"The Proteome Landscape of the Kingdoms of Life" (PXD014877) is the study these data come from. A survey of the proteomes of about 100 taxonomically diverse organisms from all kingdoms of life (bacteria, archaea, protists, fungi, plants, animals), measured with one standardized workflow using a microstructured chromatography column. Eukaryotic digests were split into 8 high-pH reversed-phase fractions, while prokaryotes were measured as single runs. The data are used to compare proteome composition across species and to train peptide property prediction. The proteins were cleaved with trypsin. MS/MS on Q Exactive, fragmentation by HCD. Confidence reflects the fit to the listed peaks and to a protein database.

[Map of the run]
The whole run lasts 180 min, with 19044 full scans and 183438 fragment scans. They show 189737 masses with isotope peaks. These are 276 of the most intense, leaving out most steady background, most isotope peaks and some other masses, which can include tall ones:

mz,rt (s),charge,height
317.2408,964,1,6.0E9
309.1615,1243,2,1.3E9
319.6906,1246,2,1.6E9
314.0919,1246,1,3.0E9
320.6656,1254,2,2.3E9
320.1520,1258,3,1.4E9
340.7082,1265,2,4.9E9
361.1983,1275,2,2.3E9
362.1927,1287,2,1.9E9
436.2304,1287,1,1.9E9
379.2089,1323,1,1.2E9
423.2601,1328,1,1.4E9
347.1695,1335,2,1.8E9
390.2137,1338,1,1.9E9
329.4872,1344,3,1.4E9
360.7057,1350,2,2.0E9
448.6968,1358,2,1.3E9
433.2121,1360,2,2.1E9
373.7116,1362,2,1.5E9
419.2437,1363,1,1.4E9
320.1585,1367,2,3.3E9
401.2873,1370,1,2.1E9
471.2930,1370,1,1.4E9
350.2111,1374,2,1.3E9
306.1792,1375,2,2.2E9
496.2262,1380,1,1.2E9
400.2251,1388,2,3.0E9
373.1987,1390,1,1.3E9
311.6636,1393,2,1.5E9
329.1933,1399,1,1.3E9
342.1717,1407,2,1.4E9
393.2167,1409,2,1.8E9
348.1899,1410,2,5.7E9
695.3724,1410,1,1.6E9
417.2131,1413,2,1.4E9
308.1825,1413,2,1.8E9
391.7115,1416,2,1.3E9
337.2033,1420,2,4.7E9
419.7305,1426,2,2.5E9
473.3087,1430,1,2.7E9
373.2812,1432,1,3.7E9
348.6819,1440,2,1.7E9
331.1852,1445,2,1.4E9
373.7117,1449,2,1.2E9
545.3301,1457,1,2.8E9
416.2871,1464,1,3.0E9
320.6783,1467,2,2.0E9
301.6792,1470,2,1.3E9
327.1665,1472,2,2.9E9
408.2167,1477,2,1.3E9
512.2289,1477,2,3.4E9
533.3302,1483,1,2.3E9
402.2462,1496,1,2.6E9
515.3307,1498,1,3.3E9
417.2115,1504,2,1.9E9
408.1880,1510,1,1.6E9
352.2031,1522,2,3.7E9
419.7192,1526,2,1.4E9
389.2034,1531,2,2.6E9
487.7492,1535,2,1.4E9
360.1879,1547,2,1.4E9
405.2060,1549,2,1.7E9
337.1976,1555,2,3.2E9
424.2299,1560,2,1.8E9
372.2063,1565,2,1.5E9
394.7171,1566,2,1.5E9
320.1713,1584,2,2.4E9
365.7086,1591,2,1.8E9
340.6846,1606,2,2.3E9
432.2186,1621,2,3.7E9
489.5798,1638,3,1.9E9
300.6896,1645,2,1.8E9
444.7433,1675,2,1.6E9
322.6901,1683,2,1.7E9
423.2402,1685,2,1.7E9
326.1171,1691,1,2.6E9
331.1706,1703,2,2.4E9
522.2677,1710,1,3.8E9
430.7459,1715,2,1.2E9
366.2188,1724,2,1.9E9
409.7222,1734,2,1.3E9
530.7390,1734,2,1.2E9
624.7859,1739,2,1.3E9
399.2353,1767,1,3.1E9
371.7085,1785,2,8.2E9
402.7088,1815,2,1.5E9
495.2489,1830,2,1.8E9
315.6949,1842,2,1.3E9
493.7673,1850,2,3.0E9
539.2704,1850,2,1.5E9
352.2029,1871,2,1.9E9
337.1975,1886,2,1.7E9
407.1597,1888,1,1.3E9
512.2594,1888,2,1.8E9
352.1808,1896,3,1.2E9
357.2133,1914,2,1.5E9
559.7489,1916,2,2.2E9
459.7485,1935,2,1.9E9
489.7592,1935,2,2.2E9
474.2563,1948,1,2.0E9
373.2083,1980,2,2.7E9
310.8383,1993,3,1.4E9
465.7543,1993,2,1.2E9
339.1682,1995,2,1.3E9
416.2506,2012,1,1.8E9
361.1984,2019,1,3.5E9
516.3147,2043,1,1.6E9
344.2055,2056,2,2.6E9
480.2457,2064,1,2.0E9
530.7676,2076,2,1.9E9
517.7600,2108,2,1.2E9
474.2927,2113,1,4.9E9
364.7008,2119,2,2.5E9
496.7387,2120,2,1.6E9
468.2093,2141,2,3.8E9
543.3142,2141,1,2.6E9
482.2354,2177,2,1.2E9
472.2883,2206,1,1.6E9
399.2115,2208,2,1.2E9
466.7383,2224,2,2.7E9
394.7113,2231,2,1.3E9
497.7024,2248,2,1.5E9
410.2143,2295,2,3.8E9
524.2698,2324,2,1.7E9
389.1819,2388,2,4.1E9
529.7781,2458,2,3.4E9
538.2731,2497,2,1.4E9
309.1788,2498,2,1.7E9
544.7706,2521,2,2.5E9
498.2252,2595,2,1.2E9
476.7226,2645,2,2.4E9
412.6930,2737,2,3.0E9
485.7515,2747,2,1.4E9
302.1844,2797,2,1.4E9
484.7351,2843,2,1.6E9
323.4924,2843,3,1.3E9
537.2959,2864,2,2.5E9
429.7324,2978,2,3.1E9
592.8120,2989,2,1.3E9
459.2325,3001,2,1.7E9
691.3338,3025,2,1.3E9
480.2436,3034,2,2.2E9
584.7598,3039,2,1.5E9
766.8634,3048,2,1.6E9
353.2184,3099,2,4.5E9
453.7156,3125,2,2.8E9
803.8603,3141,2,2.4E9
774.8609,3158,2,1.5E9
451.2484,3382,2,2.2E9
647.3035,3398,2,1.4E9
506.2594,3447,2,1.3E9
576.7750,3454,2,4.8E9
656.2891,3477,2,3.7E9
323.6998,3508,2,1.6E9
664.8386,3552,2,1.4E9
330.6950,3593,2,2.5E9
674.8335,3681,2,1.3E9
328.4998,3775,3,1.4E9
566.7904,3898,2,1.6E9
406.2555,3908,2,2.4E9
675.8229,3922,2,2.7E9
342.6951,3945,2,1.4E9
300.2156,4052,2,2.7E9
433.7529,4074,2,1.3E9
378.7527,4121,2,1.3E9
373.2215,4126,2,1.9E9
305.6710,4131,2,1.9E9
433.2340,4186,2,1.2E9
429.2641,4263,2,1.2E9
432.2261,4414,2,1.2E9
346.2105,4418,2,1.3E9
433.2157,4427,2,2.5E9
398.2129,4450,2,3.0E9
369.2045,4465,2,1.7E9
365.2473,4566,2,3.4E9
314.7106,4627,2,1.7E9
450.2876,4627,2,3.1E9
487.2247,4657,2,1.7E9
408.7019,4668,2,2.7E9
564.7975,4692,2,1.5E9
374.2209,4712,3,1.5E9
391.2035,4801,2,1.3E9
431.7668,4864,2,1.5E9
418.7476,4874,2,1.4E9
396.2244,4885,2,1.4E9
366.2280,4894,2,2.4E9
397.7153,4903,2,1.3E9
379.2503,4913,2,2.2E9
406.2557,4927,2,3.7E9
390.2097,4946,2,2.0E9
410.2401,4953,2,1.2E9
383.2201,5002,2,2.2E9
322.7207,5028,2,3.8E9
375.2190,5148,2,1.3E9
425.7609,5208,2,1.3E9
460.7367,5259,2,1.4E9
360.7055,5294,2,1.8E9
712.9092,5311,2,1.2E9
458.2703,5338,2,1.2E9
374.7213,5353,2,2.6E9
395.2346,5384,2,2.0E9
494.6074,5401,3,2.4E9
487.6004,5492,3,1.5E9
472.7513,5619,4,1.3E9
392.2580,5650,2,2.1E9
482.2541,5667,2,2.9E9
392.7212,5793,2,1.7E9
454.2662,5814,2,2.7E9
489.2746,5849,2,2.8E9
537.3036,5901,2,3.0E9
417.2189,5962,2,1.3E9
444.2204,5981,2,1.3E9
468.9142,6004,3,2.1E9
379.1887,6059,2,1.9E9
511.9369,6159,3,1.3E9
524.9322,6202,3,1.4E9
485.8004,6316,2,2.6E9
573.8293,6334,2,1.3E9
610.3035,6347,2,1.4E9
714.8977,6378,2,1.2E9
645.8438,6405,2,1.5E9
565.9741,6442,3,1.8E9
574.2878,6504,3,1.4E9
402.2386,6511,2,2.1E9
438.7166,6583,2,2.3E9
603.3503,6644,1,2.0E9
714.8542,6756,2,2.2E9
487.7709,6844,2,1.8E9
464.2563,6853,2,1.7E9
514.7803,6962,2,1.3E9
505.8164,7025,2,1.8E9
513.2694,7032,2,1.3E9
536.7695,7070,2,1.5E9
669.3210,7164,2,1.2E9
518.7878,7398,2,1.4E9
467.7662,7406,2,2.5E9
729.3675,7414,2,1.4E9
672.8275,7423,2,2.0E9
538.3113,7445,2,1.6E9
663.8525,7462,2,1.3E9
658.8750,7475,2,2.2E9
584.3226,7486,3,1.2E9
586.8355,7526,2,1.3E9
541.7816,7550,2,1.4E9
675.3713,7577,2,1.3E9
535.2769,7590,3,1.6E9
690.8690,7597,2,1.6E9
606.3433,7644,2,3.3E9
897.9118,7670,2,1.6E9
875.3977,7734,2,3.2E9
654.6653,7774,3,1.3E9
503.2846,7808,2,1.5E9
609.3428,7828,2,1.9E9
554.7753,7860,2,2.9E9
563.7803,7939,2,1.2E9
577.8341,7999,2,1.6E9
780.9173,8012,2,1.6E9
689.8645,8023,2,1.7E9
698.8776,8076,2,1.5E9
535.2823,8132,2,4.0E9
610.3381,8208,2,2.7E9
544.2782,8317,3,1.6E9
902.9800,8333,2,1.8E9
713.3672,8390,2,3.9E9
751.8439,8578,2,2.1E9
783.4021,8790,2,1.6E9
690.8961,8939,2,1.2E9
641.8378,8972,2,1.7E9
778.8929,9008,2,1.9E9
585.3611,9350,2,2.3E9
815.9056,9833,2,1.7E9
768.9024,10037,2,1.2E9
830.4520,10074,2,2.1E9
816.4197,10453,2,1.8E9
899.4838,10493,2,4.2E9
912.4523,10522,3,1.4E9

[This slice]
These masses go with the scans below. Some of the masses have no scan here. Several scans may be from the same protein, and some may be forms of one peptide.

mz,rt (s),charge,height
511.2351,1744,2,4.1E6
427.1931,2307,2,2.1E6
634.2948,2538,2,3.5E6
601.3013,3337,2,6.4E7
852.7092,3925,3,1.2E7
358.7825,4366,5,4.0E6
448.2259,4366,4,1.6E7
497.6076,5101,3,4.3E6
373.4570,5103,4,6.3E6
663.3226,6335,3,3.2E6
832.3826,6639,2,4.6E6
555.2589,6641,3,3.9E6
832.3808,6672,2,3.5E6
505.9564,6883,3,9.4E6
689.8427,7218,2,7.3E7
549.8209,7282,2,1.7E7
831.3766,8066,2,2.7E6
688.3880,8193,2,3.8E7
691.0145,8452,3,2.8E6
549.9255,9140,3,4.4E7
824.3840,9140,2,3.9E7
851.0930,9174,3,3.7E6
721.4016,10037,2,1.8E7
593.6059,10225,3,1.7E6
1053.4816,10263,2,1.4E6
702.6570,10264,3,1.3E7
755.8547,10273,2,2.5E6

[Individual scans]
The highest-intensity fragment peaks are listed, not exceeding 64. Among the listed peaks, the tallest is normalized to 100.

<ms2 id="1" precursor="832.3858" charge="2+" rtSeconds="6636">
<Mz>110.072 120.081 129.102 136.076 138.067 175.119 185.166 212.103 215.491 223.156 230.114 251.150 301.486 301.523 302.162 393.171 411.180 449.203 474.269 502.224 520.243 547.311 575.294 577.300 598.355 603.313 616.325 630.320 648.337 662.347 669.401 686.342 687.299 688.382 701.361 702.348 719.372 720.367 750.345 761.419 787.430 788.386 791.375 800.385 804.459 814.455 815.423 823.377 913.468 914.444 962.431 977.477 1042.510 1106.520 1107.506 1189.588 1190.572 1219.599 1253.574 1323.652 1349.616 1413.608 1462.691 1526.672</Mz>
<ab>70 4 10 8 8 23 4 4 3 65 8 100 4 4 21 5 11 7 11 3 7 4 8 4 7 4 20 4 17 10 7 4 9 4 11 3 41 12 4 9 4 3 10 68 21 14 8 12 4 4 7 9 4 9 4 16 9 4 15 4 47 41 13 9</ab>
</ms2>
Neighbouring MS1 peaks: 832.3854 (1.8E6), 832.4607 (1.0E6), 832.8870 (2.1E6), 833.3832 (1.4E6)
Labelled peaks: y1 +R (175.12) | y4 +GIE (474.27) | y5 +E (603.31) | y6 +M[+15.9949] (750.35) | y8 +NL (977.48) | y9 +E (1106.52) | y10 +F (1253.57) | y11 +C[+57.0215] (1413.61) | y12 +L (1526.67) | b2 +HL (251.15) | b3 +C[+57.0215] (411.18) | b5 +FE (687.30) | y6-CH4SO (686.34) | y8-CH4SO (913.47) | y9-CH4SO (1042.51) | y10-CH4SO (1189.59) | y11-CH4SO (1349.62) | y12-CH4SO (1462.69) | b3-H2O (393.17) | b7-NH3^2+ (449.20) | a2 (223.16) | prec-CH4SO^2+ (800.39) | prec-H2O^2+ (823.38) | immonium H (110.07) | immonium F (120.08)
Possible peptides: {"HLC[+57.0215]FENLM[+15.9949]EGIER": "very high"}
From: Exportin-7 (XPO7, Q5ZLT0)

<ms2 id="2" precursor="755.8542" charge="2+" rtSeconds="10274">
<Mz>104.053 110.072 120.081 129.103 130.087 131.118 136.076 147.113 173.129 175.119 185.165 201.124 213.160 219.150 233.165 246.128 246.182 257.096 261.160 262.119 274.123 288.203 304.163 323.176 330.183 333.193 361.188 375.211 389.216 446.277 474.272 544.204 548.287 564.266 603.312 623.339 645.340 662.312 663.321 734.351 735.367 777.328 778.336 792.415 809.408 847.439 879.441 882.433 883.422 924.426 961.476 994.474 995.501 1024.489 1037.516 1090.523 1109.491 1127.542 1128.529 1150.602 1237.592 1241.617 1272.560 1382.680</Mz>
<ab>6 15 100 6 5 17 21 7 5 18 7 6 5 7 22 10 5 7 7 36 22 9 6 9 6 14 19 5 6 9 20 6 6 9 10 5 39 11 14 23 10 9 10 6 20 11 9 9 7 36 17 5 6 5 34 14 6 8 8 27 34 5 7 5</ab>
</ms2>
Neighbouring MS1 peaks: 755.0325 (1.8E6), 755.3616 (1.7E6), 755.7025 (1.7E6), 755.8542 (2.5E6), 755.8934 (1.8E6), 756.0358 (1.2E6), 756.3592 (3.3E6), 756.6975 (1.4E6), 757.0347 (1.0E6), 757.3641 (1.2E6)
Relative to scan 1, the neutral mass is about 153.06 Da lighter. Recurring here: scan 1's y1, y4 and y5.
Labelled peaks: y1 +R (175.12) | y2 +E (304.16) | y4 +GI (474.27) | y5 +E (603.31) | y6 +M (734.35) | y7 +L (847.44) | y8 +N (961.48) | y9 +E (1090.52) | y10 +F (1237.59) | b2 +LC[+57.0215] (274.12) | a2 (246.13) | immonium M (104.05) | immonium F (120.08)
Possible peptides: {"LC[+57.0215]FENLMEGIER": "very high"}
From: Exportin-7 (XPO7, Q5ZLT0)

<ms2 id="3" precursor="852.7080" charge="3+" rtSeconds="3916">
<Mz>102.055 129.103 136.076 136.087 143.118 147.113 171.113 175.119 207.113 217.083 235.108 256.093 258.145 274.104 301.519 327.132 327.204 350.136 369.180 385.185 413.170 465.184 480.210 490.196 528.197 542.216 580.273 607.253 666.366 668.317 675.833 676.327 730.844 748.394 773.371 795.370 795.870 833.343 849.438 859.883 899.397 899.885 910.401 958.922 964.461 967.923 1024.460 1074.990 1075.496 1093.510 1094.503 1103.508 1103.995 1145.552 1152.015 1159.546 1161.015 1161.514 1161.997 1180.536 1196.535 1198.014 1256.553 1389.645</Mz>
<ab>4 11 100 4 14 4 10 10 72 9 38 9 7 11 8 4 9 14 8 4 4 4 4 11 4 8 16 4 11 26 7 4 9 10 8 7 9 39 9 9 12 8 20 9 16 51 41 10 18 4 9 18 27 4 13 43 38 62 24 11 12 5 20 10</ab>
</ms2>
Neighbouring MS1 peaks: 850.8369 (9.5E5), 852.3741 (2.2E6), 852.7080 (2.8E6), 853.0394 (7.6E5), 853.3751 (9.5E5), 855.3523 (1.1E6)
Labelled peaks: y1 +K (147.11) | y6 (607.25) | y8 +PE (833.34) | y11 +PTK (1159.55) | y11^2+ (580.27) | y13 +TE (1389.65) | y14^2+ +A (730.84) | y15^2+ +E (795.37) | y16^2+ +E (859.88) | y18^2+ +DT (967.92) | y19^2+ +I (1024.46) | y20^2+ +T (1074.99) | y21^2+ +G (1103.51) | y22^2+ +D (1161.02) | y23^2+ +A (1196.54) | b2 +YA (235.11) | b3 +D (350.14) | y1-H2O (129.10) | y2-H2O (258.15) | y18-H2O^2+ (958.92) | y21-H2O^2+ (1094.50) | y22-H2O^2+ (1152.02) | b5-H2O (490.20) | a2 (207.11) | int(DT) (217.08) | int(DGT-H2O) (256.09) | int(DGT) (274.10) | int(PTK) (327.20) | immonium E (102.06) | immonium Y (136.08) | y15^2+ M+1 (795.87) | y20^2+ M+1 (1075.50) | y22^2+ M+1 (1161.51)
Possible peptides: {"YADGTIDTEEATEPTKPEGC[+57.0215]GGEK via the M+1 peak": "very high"}
From: Tyrosine-protein kinase receptor (IGF-1R, M1SQS2)

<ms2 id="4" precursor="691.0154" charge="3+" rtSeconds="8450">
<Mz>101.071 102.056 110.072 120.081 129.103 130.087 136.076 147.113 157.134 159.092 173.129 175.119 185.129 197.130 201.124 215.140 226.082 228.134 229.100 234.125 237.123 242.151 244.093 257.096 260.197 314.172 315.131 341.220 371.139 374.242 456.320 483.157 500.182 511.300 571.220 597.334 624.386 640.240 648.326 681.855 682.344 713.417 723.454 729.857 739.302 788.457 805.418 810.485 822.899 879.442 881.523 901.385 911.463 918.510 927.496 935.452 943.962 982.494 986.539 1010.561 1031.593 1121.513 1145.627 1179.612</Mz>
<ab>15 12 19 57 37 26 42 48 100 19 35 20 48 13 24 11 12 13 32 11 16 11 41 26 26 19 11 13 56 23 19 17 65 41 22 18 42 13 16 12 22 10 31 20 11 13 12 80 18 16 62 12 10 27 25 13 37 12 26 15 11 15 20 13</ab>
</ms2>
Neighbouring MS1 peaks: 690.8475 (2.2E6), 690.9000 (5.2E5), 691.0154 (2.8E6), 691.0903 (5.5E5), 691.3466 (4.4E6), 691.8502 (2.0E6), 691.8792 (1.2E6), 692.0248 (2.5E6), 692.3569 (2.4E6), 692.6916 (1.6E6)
Labelled peaks: y1 +K (147.11) | y2 +L (260.20) | y4 +PV (456.32) | y9 (986.54) | y11^2+ +H[+57.0215]D (648.33) | y12^2+ +Y (729.86) | y13^2+ +W (822.90) | y14^2+ +L (879.44) | y15^2+ +E (943.96) | b2 +AI (185.13) | b3 +E (314.17) | y1-H2O (129.10) | y1-NH3 (130.09) | y15-NH3^2+ (935.45) | a2 (157.13) | immonium E (102.06) | immonium H (110.07) | immonium Y (136.08) | immonium W (159.09)
Possible peptides: {"AIELWYH[+57.0215]DPAC[+57.0215]TTPVLK": "moderate", "AIELWYHD[+57.0215]PAC[+57.0215]TTPVLK": "very low"}
The site of the modification is ambiguous.
From: Exportin-7 (XPO7, Q5ZLT0), if the peptide is right

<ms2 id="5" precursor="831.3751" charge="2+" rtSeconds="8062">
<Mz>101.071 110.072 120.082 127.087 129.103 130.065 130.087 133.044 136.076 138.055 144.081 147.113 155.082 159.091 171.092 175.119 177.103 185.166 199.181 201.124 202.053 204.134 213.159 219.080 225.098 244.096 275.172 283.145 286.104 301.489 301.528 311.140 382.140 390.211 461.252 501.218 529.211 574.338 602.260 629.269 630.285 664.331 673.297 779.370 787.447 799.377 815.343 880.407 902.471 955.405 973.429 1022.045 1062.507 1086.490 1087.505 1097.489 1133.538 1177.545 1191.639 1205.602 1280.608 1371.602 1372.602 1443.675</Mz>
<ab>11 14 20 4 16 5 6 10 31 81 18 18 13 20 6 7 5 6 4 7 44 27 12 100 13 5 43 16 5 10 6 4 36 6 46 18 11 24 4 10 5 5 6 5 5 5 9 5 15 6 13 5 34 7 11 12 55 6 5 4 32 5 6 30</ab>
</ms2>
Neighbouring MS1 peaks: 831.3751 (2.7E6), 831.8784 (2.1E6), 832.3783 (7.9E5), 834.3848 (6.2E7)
Labelled peaks: y1 +K (147.11) | y2 +G (204.13) | y3 +A (275.17) | y4 +W (461.25) | y5 +L (574.34) | y7 +NV (787.45) | y8 +D (902.47) | y9 +C[+57.0215] (1062.51) | y10 +A (1133.54) | y11 +F (1280.61) | y12 +Y (1443.68) | b2 +AM[+15.9949] (219.08) | b3 +Y (382.14) | b4 +F (529.21) | y1-H2O (129.10) | y1-NH3 (130.09) | b2-CH4SO (155.08) | a4 (501.22) | prec-CH4SO^2+ (799.38) | int(VL-CO) (185.17) | int(VL) (213.16) | int(YF-CO) (283.15) | int(YF) (311.14) | immonium F (120.08) | immonium C(cam) (133.04) | immonium Y (136.08) | immonium W (159.09)
Possible peptides: {"AM[+15.9949]YFAC[+57.0215]DNVLWAGK": "very high"}
From: Peroxisomal biogenesis factor 11 beta (pex11b, Q0P453, Danio rerio)

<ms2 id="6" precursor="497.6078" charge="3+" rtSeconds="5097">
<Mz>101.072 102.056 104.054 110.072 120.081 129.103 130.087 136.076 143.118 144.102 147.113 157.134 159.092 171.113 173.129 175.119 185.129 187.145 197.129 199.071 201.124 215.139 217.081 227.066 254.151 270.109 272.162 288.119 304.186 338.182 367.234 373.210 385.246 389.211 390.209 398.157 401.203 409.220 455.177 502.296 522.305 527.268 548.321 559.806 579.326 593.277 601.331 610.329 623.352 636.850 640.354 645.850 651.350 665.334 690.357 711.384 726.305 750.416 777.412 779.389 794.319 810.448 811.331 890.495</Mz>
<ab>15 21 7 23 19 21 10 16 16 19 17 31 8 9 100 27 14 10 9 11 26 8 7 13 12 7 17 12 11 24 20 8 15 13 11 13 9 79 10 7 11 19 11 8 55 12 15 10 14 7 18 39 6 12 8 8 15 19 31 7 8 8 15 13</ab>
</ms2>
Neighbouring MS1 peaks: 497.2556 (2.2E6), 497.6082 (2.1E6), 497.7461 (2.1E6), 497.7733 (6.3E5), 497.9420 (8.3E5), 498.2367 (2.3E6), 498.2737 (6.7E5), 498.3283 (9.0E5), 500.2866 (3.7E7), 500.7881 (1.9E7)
Labelled peaks: y1 +R (175.12) | y3 +SQ (390.21) | y4 +H (527.27) | y5 +L (640.35) | y6 +H (777.41) | y6^2+ (389.21) | y7 +I (890.50) | y8^2+ +I (502.30) | y9^2+ +D (559.81) | y10^2+ +T (610.33) | y11^2+ +A (645.85) | b2 +TV (201.12) | b3 +A (272.16) | b4 +T (373.21) | y10-H2O^2+ (601.33) | y11-H2O^2+ (636.85) | b3-H2O (254.15) | a2 (173.13) | int(ATD-H2O) (270.11) | int(ATD) (288.12) | int(LHS) (338.18) | int(ATDI) (401.20) | immonium Q (101.07) | immonium H (110.07)
Possible peptides: {"TVATDIIHLHSQR": "very high"}
From: ATP binding cassette subfamily F member 3 (ABCF3, A0A8V0YXV2)

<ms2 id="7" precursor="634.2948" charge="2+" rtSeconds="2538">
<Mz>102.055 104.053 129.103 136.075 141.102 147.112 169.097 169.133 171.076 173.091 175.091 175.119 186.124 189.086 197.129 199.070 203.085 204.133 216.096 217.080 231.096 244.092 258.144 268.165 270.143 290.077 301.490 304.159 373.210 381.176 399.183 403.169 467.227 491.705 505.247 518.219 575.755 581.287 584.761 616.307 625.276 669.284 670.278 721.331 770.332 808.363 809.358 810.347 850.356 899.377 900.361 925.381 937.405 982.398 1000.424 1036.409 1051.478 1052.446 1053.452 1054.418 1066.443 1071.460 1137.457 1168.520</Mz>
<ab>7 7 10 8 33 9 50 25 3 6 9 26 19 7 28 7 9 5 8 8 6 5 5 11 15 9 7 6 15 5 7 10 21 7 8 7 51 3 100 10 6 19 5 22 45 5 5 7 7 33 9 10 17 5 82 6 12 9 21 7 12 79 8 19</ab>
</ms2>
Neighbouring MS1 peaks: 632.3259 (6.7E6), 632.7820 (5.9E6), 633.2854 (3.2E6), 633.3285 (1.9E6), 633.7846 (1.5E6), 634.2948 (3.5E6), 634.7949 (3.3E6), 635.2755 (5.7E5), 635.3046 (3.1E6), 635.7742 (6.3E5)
Labelled peaks: y1 +R (175.12) | y2 +E (304.16) | y3 +Y (467.23) | y5 +SD (669.28) | y6 +T (770.33) | y7 +E (899.38) | y8 +T (1000.42) | y9 +A (1071.46) | y10 +P (1168.52) | y10^2+ (584.76) | b2 +VP (197.13) | b3 +A (268.17) | y8-H2O^2+ (491.71) | y9-H2O (1053.45) | y10-H2O^2+ (575.76) | a2 (169.13) | int(PA-CO) (141.10) | int(PA) (169.10) | int(TS-H2O) (171.08) | int(AT) (173.09) | int(TS) (189.09) | int(TE) (231.10) | int(PAT) (270.14) | immonium E (102.06) | immonium Y (136.08)
Possible peptides: {"VPATETSDYER": "very high"}
From: Tyrosine-protein kinase receptor (IGF-1R, M1SQS2)

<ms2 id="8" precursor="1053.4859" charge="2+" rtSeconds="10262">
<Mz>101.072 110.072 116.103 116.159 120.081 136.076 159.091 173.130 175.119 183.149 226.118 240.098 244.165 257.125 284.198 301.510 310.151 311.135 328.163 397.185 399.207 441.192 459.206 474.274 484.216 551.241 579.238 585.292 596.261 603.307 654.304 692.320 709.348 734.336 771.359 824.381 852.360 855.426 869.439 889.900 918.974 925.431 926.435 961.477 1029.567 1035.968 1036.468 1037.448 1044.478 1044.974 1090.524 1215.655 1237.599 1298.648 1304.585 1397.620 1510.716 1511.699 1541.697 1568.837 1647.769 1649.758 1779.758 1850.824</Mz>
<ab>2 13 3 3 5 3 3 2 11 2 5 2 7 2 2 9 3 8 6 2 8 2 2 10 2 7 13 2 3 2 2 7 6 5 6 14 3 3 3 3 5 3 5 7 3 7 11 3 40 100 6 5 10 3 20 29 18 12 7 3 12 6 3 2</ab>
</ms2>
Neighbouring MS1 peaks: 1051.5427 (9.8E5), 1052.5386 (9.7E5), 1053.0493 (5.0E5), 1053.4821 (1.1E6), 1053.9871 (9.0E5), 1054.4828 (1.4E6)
Compared with scan 2, this peptide measures about 595.26 Da heavier. The peaks in common include scan 2's y1, y4, y5, y6, y8, y9 and y10.
Labelled peaks: y1 +R (175.12) | y4 +GIE (474.27) | y5 +E (603.31) | y6 +M (734.34) | y8 +NL (961.48) | y9 +E (1090.52) | y10 +F (1237.60) | y11 +C[+57.0215] (1397.62) | y12 +L (1510.72) | y13 +H (1647.77) | y13^2+ (824.38) | y14^2+ +M (889.90) | y15^2+ +A (925.43) | b2 +QQ (257.13) | b3 +A (328.16) | b4 +M (459.21) | b5 +H (596.26) | b6 +L (709.35) | y5-H2O (585.29) | b2-NH3 (240.10) | b3-H2O (310.15) | b3-NH3 (311.14) | b4-H2O (441.19) | b5-NH3 (579.24) | b6-NH3 (692.32) | b7-NH3 (852.36) | a1 (101.07) | prec-H2O^2+ (1044.48) | prec-NH3^2+ (1044.97) | immonium H (110.07) | immonium F (120.08)
Possible peptides: {"QQAMHLC[+57.0215]FENLMEGIER": "very high"}
From: Exportin-7 (XPO7, Q5ZLT0)

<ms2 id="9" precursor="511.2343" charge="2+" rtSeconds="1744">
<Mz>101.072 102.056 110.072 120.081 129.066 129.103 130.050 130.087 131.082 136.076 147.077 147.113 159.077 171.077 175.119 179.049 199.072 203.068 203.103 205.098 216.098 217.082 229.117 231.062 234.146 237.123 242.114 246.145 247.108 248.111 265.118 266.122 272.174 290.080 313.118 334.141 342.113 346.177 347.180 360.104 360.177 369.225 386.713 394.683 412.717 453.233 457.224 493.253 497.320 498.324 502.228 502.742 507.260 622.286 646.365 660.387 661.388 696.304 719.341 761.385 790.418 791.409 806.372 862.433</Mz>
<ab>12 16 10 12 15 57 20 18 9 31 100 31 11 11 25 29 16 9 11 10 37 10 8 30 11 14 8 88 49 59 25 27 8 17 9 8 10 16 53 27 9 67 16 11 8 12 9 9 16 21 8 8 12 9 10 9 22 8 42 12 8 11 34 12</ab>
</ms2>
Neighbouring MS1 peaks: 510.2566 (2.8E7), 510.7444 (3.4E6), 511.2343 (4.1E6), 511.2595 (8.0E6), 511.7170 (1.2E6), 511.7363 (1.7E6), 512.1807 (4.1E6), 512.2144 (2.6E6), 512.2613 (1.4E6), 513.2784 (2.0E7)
Labelled peaks: y1 +K (147.11) | y2 +S (234.15) | y4 +C[+57.0215]L (507.26) | y5 +D (622.29) | y6 +P (719.34) | y6^2+ (360.18) | y7 +S (806.37) | b2 +TN (216.10) | y1-H2O (129.10) | y1-NH3 (130.09) | y7-H2O^2+ (394.68) | b2-NH3 (199.07) | prec-H2O^2+ (502.23)
Possible peptides: {"TNSPDC[+57.0215]LSK": "very high"}
From: Exportin-7 (XPO7, Q5ZLT0)

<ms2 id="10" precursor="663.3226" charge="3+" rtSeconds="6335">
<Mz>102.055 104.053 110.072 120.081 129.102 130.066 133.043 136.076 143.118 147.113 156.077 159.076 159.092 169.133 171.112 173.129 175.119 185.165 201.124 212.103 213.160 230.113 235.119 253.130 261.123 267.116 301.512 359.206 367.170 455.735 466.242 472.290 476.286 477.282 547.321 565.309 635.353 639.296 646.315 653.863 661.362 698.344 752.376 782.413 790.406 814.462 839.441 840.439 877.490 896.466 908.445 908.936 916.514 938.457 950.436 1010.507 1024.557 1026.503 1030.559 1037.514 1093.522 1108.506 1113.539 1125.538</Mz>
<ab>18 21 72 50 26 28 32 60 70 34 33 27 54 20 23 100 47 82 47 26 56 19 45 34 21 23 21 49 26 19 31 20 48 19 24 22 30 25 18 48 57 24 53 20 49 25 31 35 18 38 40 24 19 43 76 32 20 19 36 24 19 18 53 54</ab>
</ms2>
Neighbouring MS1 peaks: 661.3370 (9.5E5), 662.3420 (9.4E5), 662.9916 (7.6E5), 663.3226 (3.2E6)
Labelled peaks: y1 +R (175.12) | y4 +TVT (476.29) | y5 +A (547.32) | y6 +N (661.36) | y7 +E (790.41) | y8 +C[+57.0215] (950.44) | b2 +LV (213.16) | b5 +C[+57.0215]HE (639.30) | b6 +L (752.38) | b7 +W (938.46) | a2 (185.17) | immonium E (102.06) | immonium H (110.07) | immonium C(cam) (133.04) | immonium W (159.09)
Possible peptides: {"LVC[+57.0215]HELWVC[+57.0215]ENATVTR via the M+1 peak": "very high"}
From: ATP binding cassette subfamily F member 3 (ABCF3, A0A8V0YXV2)

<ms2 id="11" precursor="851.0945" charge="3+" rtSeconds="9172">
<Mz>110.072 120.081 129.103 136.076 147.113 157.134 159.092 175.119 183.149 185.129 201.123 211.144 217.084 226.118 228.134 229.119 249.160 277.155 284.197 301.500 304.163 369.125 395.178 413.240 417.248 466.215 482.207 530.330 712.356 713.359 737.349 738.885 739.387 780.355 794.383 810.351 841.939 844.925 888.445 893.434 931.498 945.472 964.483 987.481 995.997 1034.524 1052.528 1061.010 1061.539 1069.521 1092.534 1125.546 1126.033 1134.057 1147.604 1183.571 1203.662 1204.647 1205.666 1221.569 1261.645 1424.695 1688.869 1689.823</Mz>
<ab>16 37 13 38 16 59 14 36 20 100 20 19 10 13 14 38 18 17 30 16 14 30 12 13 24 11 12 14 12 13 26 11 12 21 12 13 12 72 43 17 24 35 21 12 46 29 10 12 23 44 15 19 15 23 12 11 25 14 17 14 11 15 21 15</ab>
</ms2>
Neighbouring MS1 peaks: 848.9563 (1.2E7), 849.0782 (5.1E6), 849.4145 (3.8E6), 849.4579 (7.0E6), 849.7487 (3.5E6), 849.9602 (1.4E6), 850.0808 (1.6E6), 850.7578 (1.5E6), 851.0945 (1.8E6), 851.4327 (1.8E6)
Labelled peaks: y1 +R (175.12) | y2 +E (304.16) | y3 +L (417.25) | y4 +L (530.33) | y7 +C[+57.0215]QL (931.50) | y9 +SK[+58.0055] (1204.65) | y11^2+ +C[+57.0215]L (739.39) | y13 +PD (1689.82) | b2 +AL (185.13) | b3 +V (284.20) | b4 +E (413.24) | y16-H2O^2+ (987.48) | y17-H2O^2+ (1061.01) | y18-H2O^2+ (1125.55) | y18-NH3^2+ (1126.03) | a2 (157.13) | immonium F (120.08)
Possible peptides: {"ALVEFTNSPDC[+57.0215]LSK[+58.0055]C[+57.0215]QLLLER": "low"}
From: Exportin-7 (XPO7, Q5ZLT0), if the peptide is right

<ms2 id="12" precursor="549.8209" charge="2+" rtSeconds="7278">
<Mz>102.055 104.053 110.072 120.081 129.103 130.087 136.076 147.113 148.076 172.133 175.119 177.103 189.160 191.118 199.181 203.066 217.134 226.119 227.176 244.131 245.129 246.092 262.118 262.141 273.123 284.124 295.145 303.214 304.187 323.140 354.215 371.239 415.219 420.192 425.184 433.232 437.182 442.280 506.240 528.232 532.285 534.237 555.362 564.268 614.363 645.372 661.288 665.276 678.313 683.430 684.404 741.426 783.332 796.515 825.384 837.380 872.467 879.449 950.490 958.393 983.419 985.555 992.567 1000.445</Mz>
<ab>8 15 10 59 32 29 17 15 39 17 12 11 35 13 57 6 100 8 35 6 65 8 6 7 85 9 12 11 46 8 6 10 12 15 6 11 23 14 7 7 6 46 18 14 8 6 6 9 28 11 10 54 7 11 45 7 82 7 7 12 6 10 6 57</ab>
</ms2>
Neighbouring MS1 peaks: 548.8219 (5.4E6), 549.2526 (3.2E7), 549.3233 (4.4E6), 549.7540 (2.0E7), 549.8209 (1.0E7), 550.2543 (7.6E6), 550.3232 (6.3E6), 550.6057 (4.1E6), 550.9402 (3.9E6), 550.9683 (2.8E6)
Labelled peaks: y1 +R (175.12) | y3 +PV (371.24) | y4 +A (442.28) | y5 +L (555.36) | y6 +E (684.40) | y7 +G (741.43) | y8 +M (872.47) | y9 +L (985.56) | b2 +IL (227.18) | y3-NH3 (354.22) | a2 (199.18) | immonium E (102.06) | immonium M (104.05)
Possible peptides: {"ILMGELAPVR": "very high"}
From: ATP binding cassette subfamily F member 3 (ABCF3, A0A8V0YXV2)

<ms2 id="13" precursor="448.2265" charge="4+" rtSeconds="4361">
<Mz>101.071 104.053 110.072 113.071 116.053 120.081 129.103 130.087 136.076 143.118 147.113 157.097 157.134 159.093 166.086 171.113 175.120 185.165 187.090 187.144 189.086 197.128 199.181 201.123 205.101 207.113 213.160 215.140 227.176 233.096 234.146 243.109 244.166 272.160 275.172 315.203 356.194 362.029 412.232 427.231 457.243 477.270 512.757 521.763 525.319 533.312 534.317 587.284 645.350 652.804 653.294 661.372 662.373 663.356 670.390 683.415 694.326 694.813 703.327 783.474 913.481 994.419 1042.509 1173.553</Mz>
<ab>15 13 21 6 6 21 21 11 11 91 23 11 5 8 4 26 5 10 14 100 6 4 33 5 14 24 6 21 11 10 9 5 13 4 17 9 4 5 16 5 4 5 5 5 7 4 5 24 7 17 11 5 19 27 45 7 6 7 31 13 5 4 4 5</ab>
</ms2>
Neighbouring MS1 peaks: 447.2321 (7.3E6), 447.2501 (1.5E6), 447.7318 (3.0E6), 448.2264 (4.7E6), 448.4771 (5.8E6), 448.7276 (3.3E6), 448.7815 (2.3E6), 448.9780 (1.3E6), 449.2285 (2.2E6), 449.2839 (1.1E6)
Labelled peaks: y1 +K (147.11) | y3 +GA (275.17) | y4 +H (412.23) | y5 +I (525.32) | y6 +H (662.37) | y8 +NH (913.48) | y8^2+ (457.24) | y9 +E (1042.51) | y9^2+ (521.76) | y10 +M (1173.55) | y10^2+ (587.28) | y11^2+ +M (652.80) | y12^2+ +T (703.33) | b2 +AV (171.11) | b3 +T (272.16) | y1-H2O (129.10) | y1-NH3 (130.09) | y2-NH3 (201.12) | y6-NH3 (645.35) | y9-H2O^2+ (512.76) | y12-H2O^2+ (694.33) | y12-NH3^2+ (694.81) | a2 (143.12) | a3 (244.17) | int(TL-CO) (187.14) | int(TL-H2O) (197.13) | int(TM-CO) (205.10) | int(TL) (215.14) | int(TM) (233.10) | immonium M (104.05) | immonium H (110.07)
Possible peptides: {"AVTLTMMENHHIHGAK": "very high"}
From: Tyrosine-protein kinase receptor (IGF-1R, M1SQS2)

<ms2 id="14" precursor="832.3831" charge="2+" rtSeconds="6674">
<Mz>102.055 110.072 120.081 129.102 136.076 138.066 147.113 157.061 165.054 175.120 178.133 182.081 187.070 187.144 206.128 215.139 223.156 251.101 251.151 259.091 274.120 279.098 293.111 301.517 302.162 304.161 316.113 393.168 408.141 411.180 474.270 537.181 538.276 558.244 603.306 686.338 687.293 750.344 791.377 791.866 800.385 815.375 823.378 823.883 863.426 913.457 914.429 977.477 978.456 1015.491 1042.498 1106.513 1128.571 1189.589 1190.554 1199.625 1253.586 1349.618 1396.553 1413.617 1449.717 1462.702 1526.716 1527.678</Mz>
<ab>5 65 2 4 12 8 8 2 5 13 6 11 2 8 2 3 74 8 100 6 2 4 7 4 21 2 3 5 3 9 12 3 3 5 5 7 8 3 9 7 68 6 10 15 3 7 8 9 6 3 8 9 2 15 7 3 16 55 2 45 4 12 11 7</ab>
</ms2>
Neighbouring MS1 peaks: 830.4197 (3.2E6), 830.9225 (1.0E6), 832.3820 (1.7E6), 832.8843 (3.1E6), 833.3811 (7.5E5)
Same precursor as scan 1. The peaks in common include scan 1's y1, y4, y5, y6, y8, y9, y10 and y11.
Labelled peaks: y1 +R (175.12) | y2 +E (304.16) | y4 +GI (474.27) | y5 +E (603.31) | y6 +M[+15.9949] (750.34) | y7 +L (863.43) | y8 +N (977.48) | y9 +E (1106.51) | y10 +F (1253.59) | y11 +C[+57.0215] (1413.62) | y12 +L (1526.72) | b2 +HL (251.15) | b3 +C[+57.0215] (411.18) | b4 +F (558.24) | b5 +E (687.29) | b7 +NL (914.43) | y10-CH4SO (1189.59) | y11-CH4SO (1349.62) | y12-CH4SO (1462.70) | b3-H2O (393.17) | a2 (223.16) | prec-CH4SO^2+ (800.39) | prec-H2O^2+ (823.38) | prec-NH3^2+ (823.88) | int(EG) (187.07) | int(LC[+57.0215]) (274.12) | immonium E (102.06) | immonium H (110.07) | immonium F (120.08)
Possible peptides: {"HLC[+57.0215]FENLM[+15.9949]EGIER": "very high"}
From: Exportin-7 (XPO7, Q5ZLT0)

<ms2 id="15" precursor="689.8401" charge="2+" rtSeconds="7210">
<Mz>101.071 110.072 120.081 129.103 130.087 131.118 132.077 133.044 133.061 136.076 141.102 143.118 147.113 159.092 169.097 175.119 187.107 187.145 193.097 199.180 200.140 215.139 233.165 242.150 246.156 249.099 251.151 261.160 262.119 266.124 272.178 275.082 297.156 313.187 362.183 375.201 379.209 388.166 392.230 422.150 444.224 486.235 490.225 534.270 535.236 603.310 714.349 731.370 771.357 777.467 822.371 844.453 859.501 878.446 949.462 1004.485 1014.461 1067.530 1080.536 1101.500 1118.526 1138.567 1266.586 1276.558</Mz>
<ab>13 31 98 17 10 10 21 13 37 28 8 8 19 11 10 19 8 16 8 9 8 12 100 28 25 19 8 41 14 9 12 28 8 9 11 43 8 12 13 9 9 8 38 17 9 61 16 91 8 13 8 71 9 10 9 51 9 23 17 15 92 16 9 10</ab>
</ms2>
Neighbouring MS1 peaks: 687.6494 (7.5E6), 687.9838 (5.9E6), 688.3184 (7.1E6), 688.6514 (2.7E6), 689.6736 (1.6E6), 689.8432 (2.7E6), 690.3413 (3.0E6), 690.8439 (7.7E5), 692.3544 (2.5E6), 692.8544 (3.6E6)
Labelled peaks: y1 +R (175.12) | y2 +A (246.16) | y4 +DE (490.23) | y5 +L (603.31) | y6 +Q (731.37) | y7 +L (844.45) | y9 +NC[+57.0215] (1118.53) | b2 +LF (261.16) | b3 +N (375.20) | b4 +C[+57.0215] (535.24) | b8 (1004.49) | y6-NH3 (714.35) | y9-NH3 (1101.50) | a2 (233.17) | int(LQ) (242.15) | int(FN) (262.12) | int(NC[+57.0215]) (275.08) | int(NC[+57.0215]L) (388.17) | int(FNC[+57.0215]) (422.15) | immonium Q (101.07) | immonium F (120.08) | immonium C(cam) (133.04)
Possible peptides: {"LFNC[+57.0215]LQLDEAR": "very high"}
From: ATP binding cassette subfamily F member 3 (ABCF3, A0A8V0YXV2)

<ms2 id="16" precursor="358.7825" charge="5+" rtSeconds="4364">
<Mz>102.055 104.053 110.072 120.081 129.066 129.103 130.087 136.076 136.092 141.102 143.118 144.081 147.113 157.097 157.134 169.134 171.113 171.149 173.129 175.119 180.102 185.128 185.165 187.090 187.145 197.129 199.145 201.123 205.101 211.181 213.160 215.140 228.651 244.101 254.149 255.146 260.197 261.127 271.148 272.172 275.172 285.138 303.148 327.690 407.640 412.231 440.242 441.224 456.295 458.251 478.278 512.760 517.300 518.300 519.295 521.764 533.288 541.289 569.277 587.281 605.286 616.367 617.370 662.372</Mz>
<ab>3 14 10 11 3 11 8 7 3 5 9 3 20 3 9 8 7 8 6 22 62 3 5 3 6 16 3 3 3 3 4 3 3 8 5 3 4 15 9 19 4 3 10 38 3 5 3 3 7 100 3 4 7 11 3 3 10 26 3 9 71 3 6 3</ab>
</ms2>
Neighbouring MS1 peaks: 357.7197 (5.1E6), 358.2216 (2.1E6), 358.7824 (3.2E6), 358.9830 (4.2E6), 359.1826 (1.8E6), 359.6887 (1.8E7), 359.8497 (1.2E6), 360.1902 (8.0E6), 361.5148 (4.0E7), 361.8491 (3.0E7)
Same neutral mass as scan 13, in a different charge state and at about the same time. Shared peaks include that scan's b2, y1, y3, y4, y6, y9^2+ and y10^2+.
Labelled peaks: y1 +K (147.11) | y3 +GA (275.17) | y4 +H (412.23) | y6 +HI (662.37) | y9^2+ +ENH (521.76) | y10^2+ +M (587.28) | b2 +AV (171.11) | y1-H2O (129.10) | y1-NH3 (130.09) | y2-NH3 (201.12) | y9-H2O^2+ (512.76) | b3-H2O (254.15) | a2 (143.12) | immonium E (102.06) | immonium M (104.05) | immonium H (110.07)
Possible peptides: {"AVTLTMMENHHIHGAK": "high"}
From: Tyrosine-protein kinase receptor (IGF-1R, M1SQS2)

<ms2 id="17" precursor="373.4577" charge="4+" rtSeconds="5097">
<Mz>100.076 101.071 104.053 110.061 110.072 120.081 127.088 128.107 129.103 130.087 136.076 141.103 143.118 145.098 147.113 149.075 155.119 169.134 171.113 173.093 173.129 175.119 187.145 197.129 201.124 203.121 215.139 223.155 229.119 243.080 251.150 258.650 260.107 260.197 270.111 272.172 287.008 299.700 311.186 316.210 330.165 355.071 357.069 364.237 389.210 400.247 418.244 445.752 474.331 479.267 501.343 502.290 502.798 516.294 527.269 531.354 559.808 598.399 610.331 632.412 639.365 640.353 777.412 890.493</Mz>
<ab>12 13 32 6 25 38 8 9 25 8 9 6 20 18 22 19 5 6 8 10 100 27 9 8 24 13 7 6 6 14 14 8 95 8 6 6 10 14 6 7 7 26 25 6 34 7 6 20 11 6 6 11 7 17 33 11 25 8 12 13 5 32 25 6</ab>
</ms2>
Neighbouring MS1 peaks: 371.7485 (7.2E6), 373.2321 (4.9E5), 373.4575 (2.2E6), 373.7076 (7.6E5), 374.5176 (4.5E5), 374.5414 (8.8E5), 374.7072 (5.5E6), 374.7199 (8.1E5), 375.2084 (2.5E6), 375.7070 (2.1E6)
The same neutral mass as scan 6, in a different charge state and at about the same time. Shared peaks include that scan's y4, y5, y6, y6^2+, y7, y8^2+, y9^2+ and y10^2+.
Labelled peaks: y1 +R (175.12) | y4 +HSQ (527.27) | y5 +L (640.35) | y6 +H (777.41) | y6^2+ (389.21) | y7 +I (890.49) | y7^2+ (445.75) | y8^2+ +I (502.29) | y9^2+ +D (559.81) | y10^2+ +T (610.33) | b2 +TV (201.12) | a2 (173.13) | int(TDI) (330.17) | int(IIH) (364.24) | immonium Q (101.07) | immonium H (110.07)
Possible peptides: {"TVATDIIHLHSQR": "very high"}
From: ATP binding cassette subfamily F member 3 (ABCF3, A0A8V0YXV2)

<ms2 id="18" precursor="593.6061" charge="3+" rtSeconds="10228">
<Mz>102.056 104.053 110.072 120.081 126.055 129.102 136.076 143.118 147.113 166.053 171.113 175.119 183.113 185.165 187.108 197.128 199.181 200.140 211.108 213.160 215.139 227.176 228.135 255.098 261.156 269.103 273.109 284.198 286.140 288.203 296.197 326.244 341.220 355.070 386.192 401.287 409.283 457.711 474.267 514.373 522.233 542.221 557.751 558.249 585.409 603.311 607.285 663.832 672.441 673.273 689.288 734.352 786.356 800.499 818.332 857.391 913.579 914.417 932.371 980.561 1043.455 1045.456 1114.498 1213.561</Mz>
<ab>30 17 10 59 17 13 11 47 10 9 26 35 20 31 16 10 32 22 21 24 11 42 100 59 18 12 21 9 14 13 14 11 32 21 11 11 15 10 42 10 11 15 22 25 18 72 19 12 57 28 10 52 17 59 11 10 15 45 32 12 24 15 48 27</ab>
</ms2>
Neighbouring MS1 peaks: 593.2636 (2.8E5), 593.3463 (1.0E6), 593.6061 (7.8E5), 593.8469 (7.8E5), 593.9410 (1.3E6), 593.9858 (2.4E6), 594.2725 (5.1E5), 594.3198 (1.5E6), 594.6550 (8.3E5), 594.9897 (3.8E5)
Relative to scan 2, this peptide measures about 268.10 Da heavier. Shared peaks include that scan's y1, y4, y5 and y6. Moved by the same mass: that scan's b2 to 542.22 (b4 here).
Labelled peaks: y1 +R (175.12) | y4 +GIE (474.27) | y5 +E (603.31) | y6 +M (734.35) | b2 +MH (269.10) | b4 +LC[+57.0215] (542.22) | b5 +F (689.29) | b6 +E (818.33) | b7 +N (932.37) | b8 +L (1045.46) | b11-NH3^2+ (673.27) | int(HLC[+57.0215]F) (558.25) | immonium E (102.06) | immonium M (104.05) | immonium H (110.07) | immonium F (120.08)
Possible peptides: {"MHLC[+57.0215]FENLMEGIER": "very high"}
From: Exportin-7 (XPO7, Q5ZLT0)

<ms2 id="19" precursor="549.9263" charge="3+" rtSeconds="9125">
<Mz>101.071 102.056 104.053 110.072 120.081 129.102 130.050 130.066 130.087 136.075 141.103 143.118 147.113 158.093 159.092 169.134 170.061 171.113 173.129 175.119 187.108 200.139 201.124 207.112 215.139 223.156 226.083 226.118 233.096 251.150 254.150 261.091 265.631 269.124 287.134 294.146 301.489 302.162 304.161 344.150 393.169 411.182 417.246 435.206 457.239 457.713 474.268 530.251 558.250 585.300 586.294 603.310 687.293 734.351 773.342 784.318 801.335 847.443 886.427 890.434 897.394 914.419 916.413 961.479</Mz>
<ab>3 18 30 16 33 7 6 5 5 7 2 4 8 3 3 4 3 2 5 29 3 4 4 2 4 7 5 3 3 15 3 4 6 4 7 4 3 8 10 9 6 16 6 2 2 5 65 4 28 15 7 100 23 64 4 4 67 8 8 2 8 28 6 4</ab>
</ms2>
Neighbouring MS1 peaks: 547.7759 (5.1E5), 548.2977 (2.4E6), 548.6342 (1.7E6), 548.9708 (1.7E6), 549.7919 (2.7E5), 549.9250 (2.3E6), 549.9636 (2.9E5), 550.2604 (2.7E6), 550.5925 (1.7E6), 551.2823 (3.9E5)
Relative to scan 14, this peptide measures about 15.99 Da lighter. The peaks in common include scan 14's b3, b4, b5, b7, y1, y2, y4 and y5. Moved by the same mass: that scan's y6 to 734.35, y8 to 961.48.
Labelled peaks: y1 +R (175.12) | y2 +E (304.16) | y3 +I (417.25) | y4 +G (474.27) | y5 +E (603.31) | y5^2+ (302.16) | y6 +M (734.35) | y8 +NL (961.48) | b2 +HL (251.15) | b3 +C[+57.0215] (411.18) | b4 +F (558.25) | b5 +E (687.29) | b5^2+ (344.15) | b6 +N (801.34) | b7 +L (914.42) | b7^2+ (457.71) | y1-NH3 (158.09) | y2-NH3 (287.13) | y4-NH3 (457.24) | y5-H2O (585.30) | b3-H2O (393.17) | b7-NH3 (897.39) | a2 (223.16) | a4 (530.25) | a6 (773.34) | a7 (886.43) | int(GI-CO) (143.12) | int(GI) (171.11) | int(ME-CO) (233.10) | int(ME) (261.09) | immonium E (102.06) | immonium M (104.05) | immonium H (110.07) | immonium F (120.08)
Possible peptides: {"HLC[+57.0215]FENLMEGIER": "very high"}
From: Exportin-7 (XPO7, Q5ZLT0)

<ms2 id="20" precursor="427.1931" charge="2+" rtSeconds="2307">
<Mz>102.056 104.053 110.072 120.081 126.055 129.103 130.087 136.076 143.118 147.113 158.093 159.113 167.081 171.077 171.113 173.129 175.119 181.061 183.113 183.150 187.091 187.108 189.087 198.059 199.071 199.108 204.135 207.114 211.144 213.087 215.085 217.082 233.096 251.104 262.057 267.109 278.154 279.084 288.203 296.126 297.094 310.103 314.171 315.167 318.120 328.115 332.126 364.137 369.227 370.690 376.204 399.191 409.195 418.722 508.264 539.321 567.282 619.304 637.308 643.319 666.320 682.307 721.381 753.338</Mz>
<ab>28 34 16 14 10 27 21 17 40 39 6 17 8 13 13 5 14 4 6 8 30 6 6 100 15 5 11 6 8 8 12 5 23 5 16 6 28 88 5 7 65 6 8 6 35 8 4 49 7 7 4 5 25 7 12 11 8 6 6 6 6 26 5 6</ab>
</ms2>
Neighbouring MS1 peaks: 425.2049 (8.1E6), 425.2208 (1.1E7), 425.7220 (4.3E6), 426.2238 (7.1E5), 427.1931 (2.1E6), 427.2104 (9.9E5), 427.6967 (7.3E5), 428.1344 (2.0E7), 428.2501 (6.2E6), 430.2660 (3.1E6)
Labelled peaks: y1 +K (147.11) | y2 +M (278.15) | y3 +M (409.20) | y4 +V (508.26) | y5 +E (637.31) | b2 +ES (217.08) | y1-H2O (129.10) | y1-NH3 (130.09) | b2-H2O (199.07) | b3-H2O (328.12) | a1 (102.06) | a2 (189.09) | immonium M (104.05)
Possible peptides: {"ESEVMMK": "high"}
From: ATP binding cassette subfamily F member 3 (ABCF3, A0A8V0YXV2)

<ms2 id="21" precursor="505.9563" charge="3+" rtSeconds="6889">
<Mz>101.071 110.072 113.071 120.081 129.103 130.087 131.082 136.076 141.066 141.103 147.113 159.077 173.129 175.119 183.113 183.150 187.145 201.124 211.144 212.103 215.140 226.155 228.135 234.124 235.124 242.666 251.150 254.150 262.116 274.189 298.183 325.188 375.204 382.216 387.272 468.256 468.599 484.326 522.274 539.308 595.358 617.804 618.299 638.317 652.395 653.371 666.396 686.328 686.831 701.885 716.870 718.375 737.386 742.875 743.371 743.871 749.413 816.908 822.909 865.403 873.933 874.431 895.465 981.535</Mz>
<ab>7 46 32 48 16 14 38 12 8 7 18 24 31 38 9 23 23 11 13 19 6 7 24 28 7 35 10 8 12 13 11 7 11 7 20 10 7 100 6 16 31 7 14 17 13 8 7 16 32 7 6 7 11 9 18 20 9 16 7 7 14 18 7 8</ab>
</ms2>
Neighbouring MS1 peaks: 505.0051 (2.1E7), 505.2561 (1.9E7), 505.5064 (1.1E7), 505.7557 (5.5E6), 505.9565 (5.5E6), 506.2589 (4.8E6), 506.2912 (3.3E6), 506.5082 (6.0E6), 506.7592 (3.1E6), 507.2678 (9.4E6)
Labelled peaks: y1 +K (147.11) | y5 (595.36) | y5^2+ (298.18) | y6 +A (666.40) | y9 +TDV (981.54) | y12^2+ +PNI (653.37) | y13^2+ +P (701.89) | b2 +IP (211.14) | y1-H2O (129.10) | y1-NH3 (130.09) | y6-NH3^2+ (325.19) | y10-NH3^2+ (539.31) | a2 (183.15) | immonium H (110.07)
Possible peptides: {"IPPNITDVAPHLTK": "high"}
From: Leucine rich repeat containing 8 VRAC subunit D (LRRC8D, E1BYZ5)

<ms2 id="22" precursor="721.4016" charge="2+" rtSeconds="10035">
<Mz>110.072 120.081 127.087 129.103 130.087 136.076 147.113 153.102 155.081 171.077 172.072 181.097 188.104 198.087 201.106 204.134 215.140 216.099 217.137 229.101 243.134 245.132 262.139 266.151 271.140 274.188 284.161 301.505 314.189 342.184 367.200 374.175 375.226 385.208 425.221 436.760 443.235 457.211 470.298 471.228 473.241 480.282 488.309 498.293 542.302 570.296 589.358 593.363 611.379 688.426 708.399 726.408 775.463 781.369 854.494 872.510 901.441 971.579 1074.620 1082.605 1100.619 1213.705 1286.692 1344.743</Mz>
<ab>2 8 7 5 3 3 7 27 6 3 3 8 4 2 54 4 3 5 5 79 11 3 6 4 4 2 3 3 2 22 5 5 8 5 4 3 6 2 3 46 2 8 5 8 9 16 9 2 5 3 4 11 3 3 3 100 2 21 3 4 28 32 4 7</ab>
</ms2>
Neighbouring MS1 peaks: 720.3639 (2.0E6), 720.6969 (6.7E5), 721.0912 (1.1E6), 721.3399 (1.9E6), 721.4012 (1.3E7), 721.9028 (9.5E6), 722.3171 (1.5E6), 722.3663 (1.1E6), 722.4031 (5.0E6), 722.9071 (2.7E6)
Labelled peaks: y1 +K (147.11) | y2 +D (262.14) | y3 +L (375.23) | y4 +I (488.31) | y5 +T (589.36) | y6 +V (688.43) | y7 +S (775.46) | y8 +P (872.51) | y8^2+ (436.76) | y9 +V (971.58) | y10 +E (1100.62) | y11 +I (1213.71) | y12 +M (1344.74) | b2 +PM (229.10) | b3 +I (342.18) | b4 +E (471.23) | b5 +V (570.30) | y1-H2O (129.10) | y1-NH3 (130.09) | y4-H2O (470.30) | y8-H2O (854.49) | y10-H2O (1082.61) | y10-NH3^2+ (542.30) | a2 (201.11) | a3 (314.19) | a4 (443.24) | int(TI) (215.14) | int(MI-CO) (217.14) | int(IE) (243.13) | int(MI) (245.13) | int(VPS-H2O) (266.15) | int(VPS) (284.16) | int(MIE) (374.18) | int(PSVT) (385.21) | int(MIEV) (473.24) | int(PSVTI) (498.29) | int(PSVTIL) (611.38)
Possible peptides: {"PMIEVPSVTILDK": "very high"}
From: Leucine rich repeat containing 8 VRAC subunit D (LRRC8D, E1BYZ5)

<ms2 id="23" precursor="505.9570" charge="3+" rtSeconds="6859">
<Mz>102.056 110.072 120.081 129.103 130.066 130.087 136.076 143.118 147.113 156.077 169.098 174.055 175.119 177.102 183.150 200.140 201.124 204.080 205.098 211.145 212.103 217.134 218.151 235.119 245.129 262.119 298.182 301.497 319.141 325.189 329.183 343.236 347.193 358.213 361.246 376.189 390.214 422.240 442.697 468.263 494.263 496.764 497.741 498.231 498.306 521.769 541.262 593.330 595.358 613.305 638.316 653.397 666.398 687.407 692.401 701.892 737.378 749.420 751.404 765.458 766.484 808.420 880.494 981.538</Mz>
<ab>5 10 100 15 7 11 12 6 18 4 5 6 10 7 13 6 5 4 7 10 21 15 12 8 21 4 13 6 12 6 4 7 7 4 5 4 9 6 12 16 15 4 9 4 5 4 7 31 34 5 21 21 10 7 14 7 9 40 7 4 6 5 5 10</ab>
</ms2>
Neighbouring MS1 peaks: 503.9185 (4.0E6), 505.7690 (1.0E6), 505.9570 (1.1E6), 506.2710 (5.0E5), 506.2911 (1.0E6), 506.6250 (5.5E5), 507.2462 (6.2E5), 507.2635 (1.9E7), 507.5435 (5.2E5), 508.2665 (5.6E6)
Same precursor as scan 21. Shared peaks include scan 21's b2, y1, y5, y5^2+, y6, y9 and y13^2+.
Labelled peaks: y1 +K (147.11) | y3 +LT (361.25) | y4 +H (498.31) | y5 +P (595.36) | y5^2+ (298.18) | y6 +A (666.40) | y7 +V (765.46) | y8 +D (880.49) | y9 +T (981.54) | y13^2+ (701.89) | y13^3+ (468.26) | b2 +IP (211.15) | b4 +PN (422.24) | b7 +ITD (751.40) | y1-H2O (129.10) | y1-NH3 (130.09) | y3-H2O (343.24) | y6-NH3^2+ (325.19) | a2 (183.15) | int(NIT) (329.18) | int(PNITD) (541.26) | int(PPNITD) (638.32) | immonium H (110.07)
Possible peptides: {"IPPNITDVAPHLTK": "very high"}
From: Leucine rich repeat containing 8 VRAC subunit D (LRRC8D, E1BYZ5)
Probably mixed in: GGFGVVFEAK, charge 2, m/z 505.77; its peaks: y2 (218.15) | b3 (262.12) | b4 (319.14) | y3 (347.19) | y4 (494.26) | y5 (593.33) | y6 (692.40) | y7 (749.42)

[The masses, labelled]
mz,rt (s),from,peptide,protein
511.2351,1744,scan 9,TNSPDC[+57.0215]LSK,XPO7
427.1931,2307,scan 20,ESEVMMK,ABCF3
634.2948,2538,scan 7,VPATETSDYER,IGF-1R
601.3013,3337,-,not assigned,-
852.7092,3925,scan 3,YADGTIDTEEATEPTKPEGC[+57.0215]GGEK via the M+1 peak,IGF-1R
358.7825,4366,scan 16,AVTLTMMENHHIHGAK,IGF-1R
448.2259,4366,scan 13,AVTLTMMENHHIHGAK,IGF-1R
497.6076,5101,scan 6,TVATDIIHLHSQR,ABCF3
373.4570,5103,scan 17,TVATDIIHLHSQR,ABCF3
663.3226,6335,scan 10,LVC[+57.0215]HELWVC[+57.0215]ENATVTR via the M+1 peak,ABCF3
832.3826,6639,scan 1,HLC[+57.0215]FENLM[+15.9949]EGIER,XPO7
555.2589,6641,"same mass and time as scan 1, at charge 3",HLC[+57.0215]FENLM[+15.9949]EGIER,XPO7
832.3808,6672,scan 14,HLC[+57.0215]FENLM[+15.9949]EGIER,XPO7
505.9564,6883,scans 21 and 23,IPPNITDVAPHLTK,LRRC8D
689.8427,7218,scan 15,LFNC[+57.0215]LQLDEAR,ABCF3
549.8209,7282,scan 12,ILMGELAPVR,ABCF3
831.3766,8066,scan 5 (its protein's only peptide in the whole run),AM[+15.9949]YFAC[+57.0215]DNVLWAGK,pex11b (rests on one peptide)
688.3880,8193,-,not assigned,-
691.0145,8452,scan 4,AIELWYH[+57.0215]DPAC[+57.0215]TTPVLK (uncertain),"XPO7, if the peptide is right"
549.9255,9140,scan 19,HLC[+57.0215]FENLMEGIER,XPO7
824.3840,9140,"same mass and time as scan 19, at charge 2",HLC[+57.0215]FENLMEGIER,XPO7
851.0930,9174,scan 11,ALVEFTNSPDC[+57.0215]LSK[+58.0055]C[+57.0215]QLLLER (only a guess),"XPO7, if the peptide is right"
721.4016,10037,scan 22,PMIEVPSVTILDK,LRRC8D
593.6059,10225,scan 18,MHLC[+57.0215]FENLMEGIER,XPO7
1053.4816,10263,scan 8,QQAMHLC[+57.0215]FENLMEGIER,XPO7
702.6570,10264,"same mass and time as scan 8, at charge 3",QQAMHLC[+57.0215]FENLMEGIER,XPO7
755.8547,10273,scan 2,LC[+57.0215]FENLMEGIER,XPO7

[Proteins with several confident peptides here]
- Scans 1, 2, 8, 9, 14, 18 and 19: 5 peptides of Exportin-7 (XPO7, Q5ZLT0). These scans cover residues 38-46 and 1032-1048 of its 1087 residues. Scans 4 and 11 may belong here too.
- Scans 3, 7, 13 and 16: 3 peptides of Tyrosine-protein kinase receptor (IGF-1R, M1SQS2). These scans cover residues 285-295, 582-597 and 672-695 of its 1363 residues.
- Scans 6, 10, 12, 15, 17 and 20: 5 peptides of ATP binding cassette subfamily F member 3 (ABCF3, A0A8V0YXV2). These scans cover residues 68-78, 391-403, 475-481, 539-548 and 697-712 of its 734 residues.
- Scans 21, 22 and 23: 2 peptides of Leucine rich repeat containing 8 VRAC subunit D (LRRC8D, E1BYZ5). These scans cover residues 264-276 and 600-613 of its 856 residues.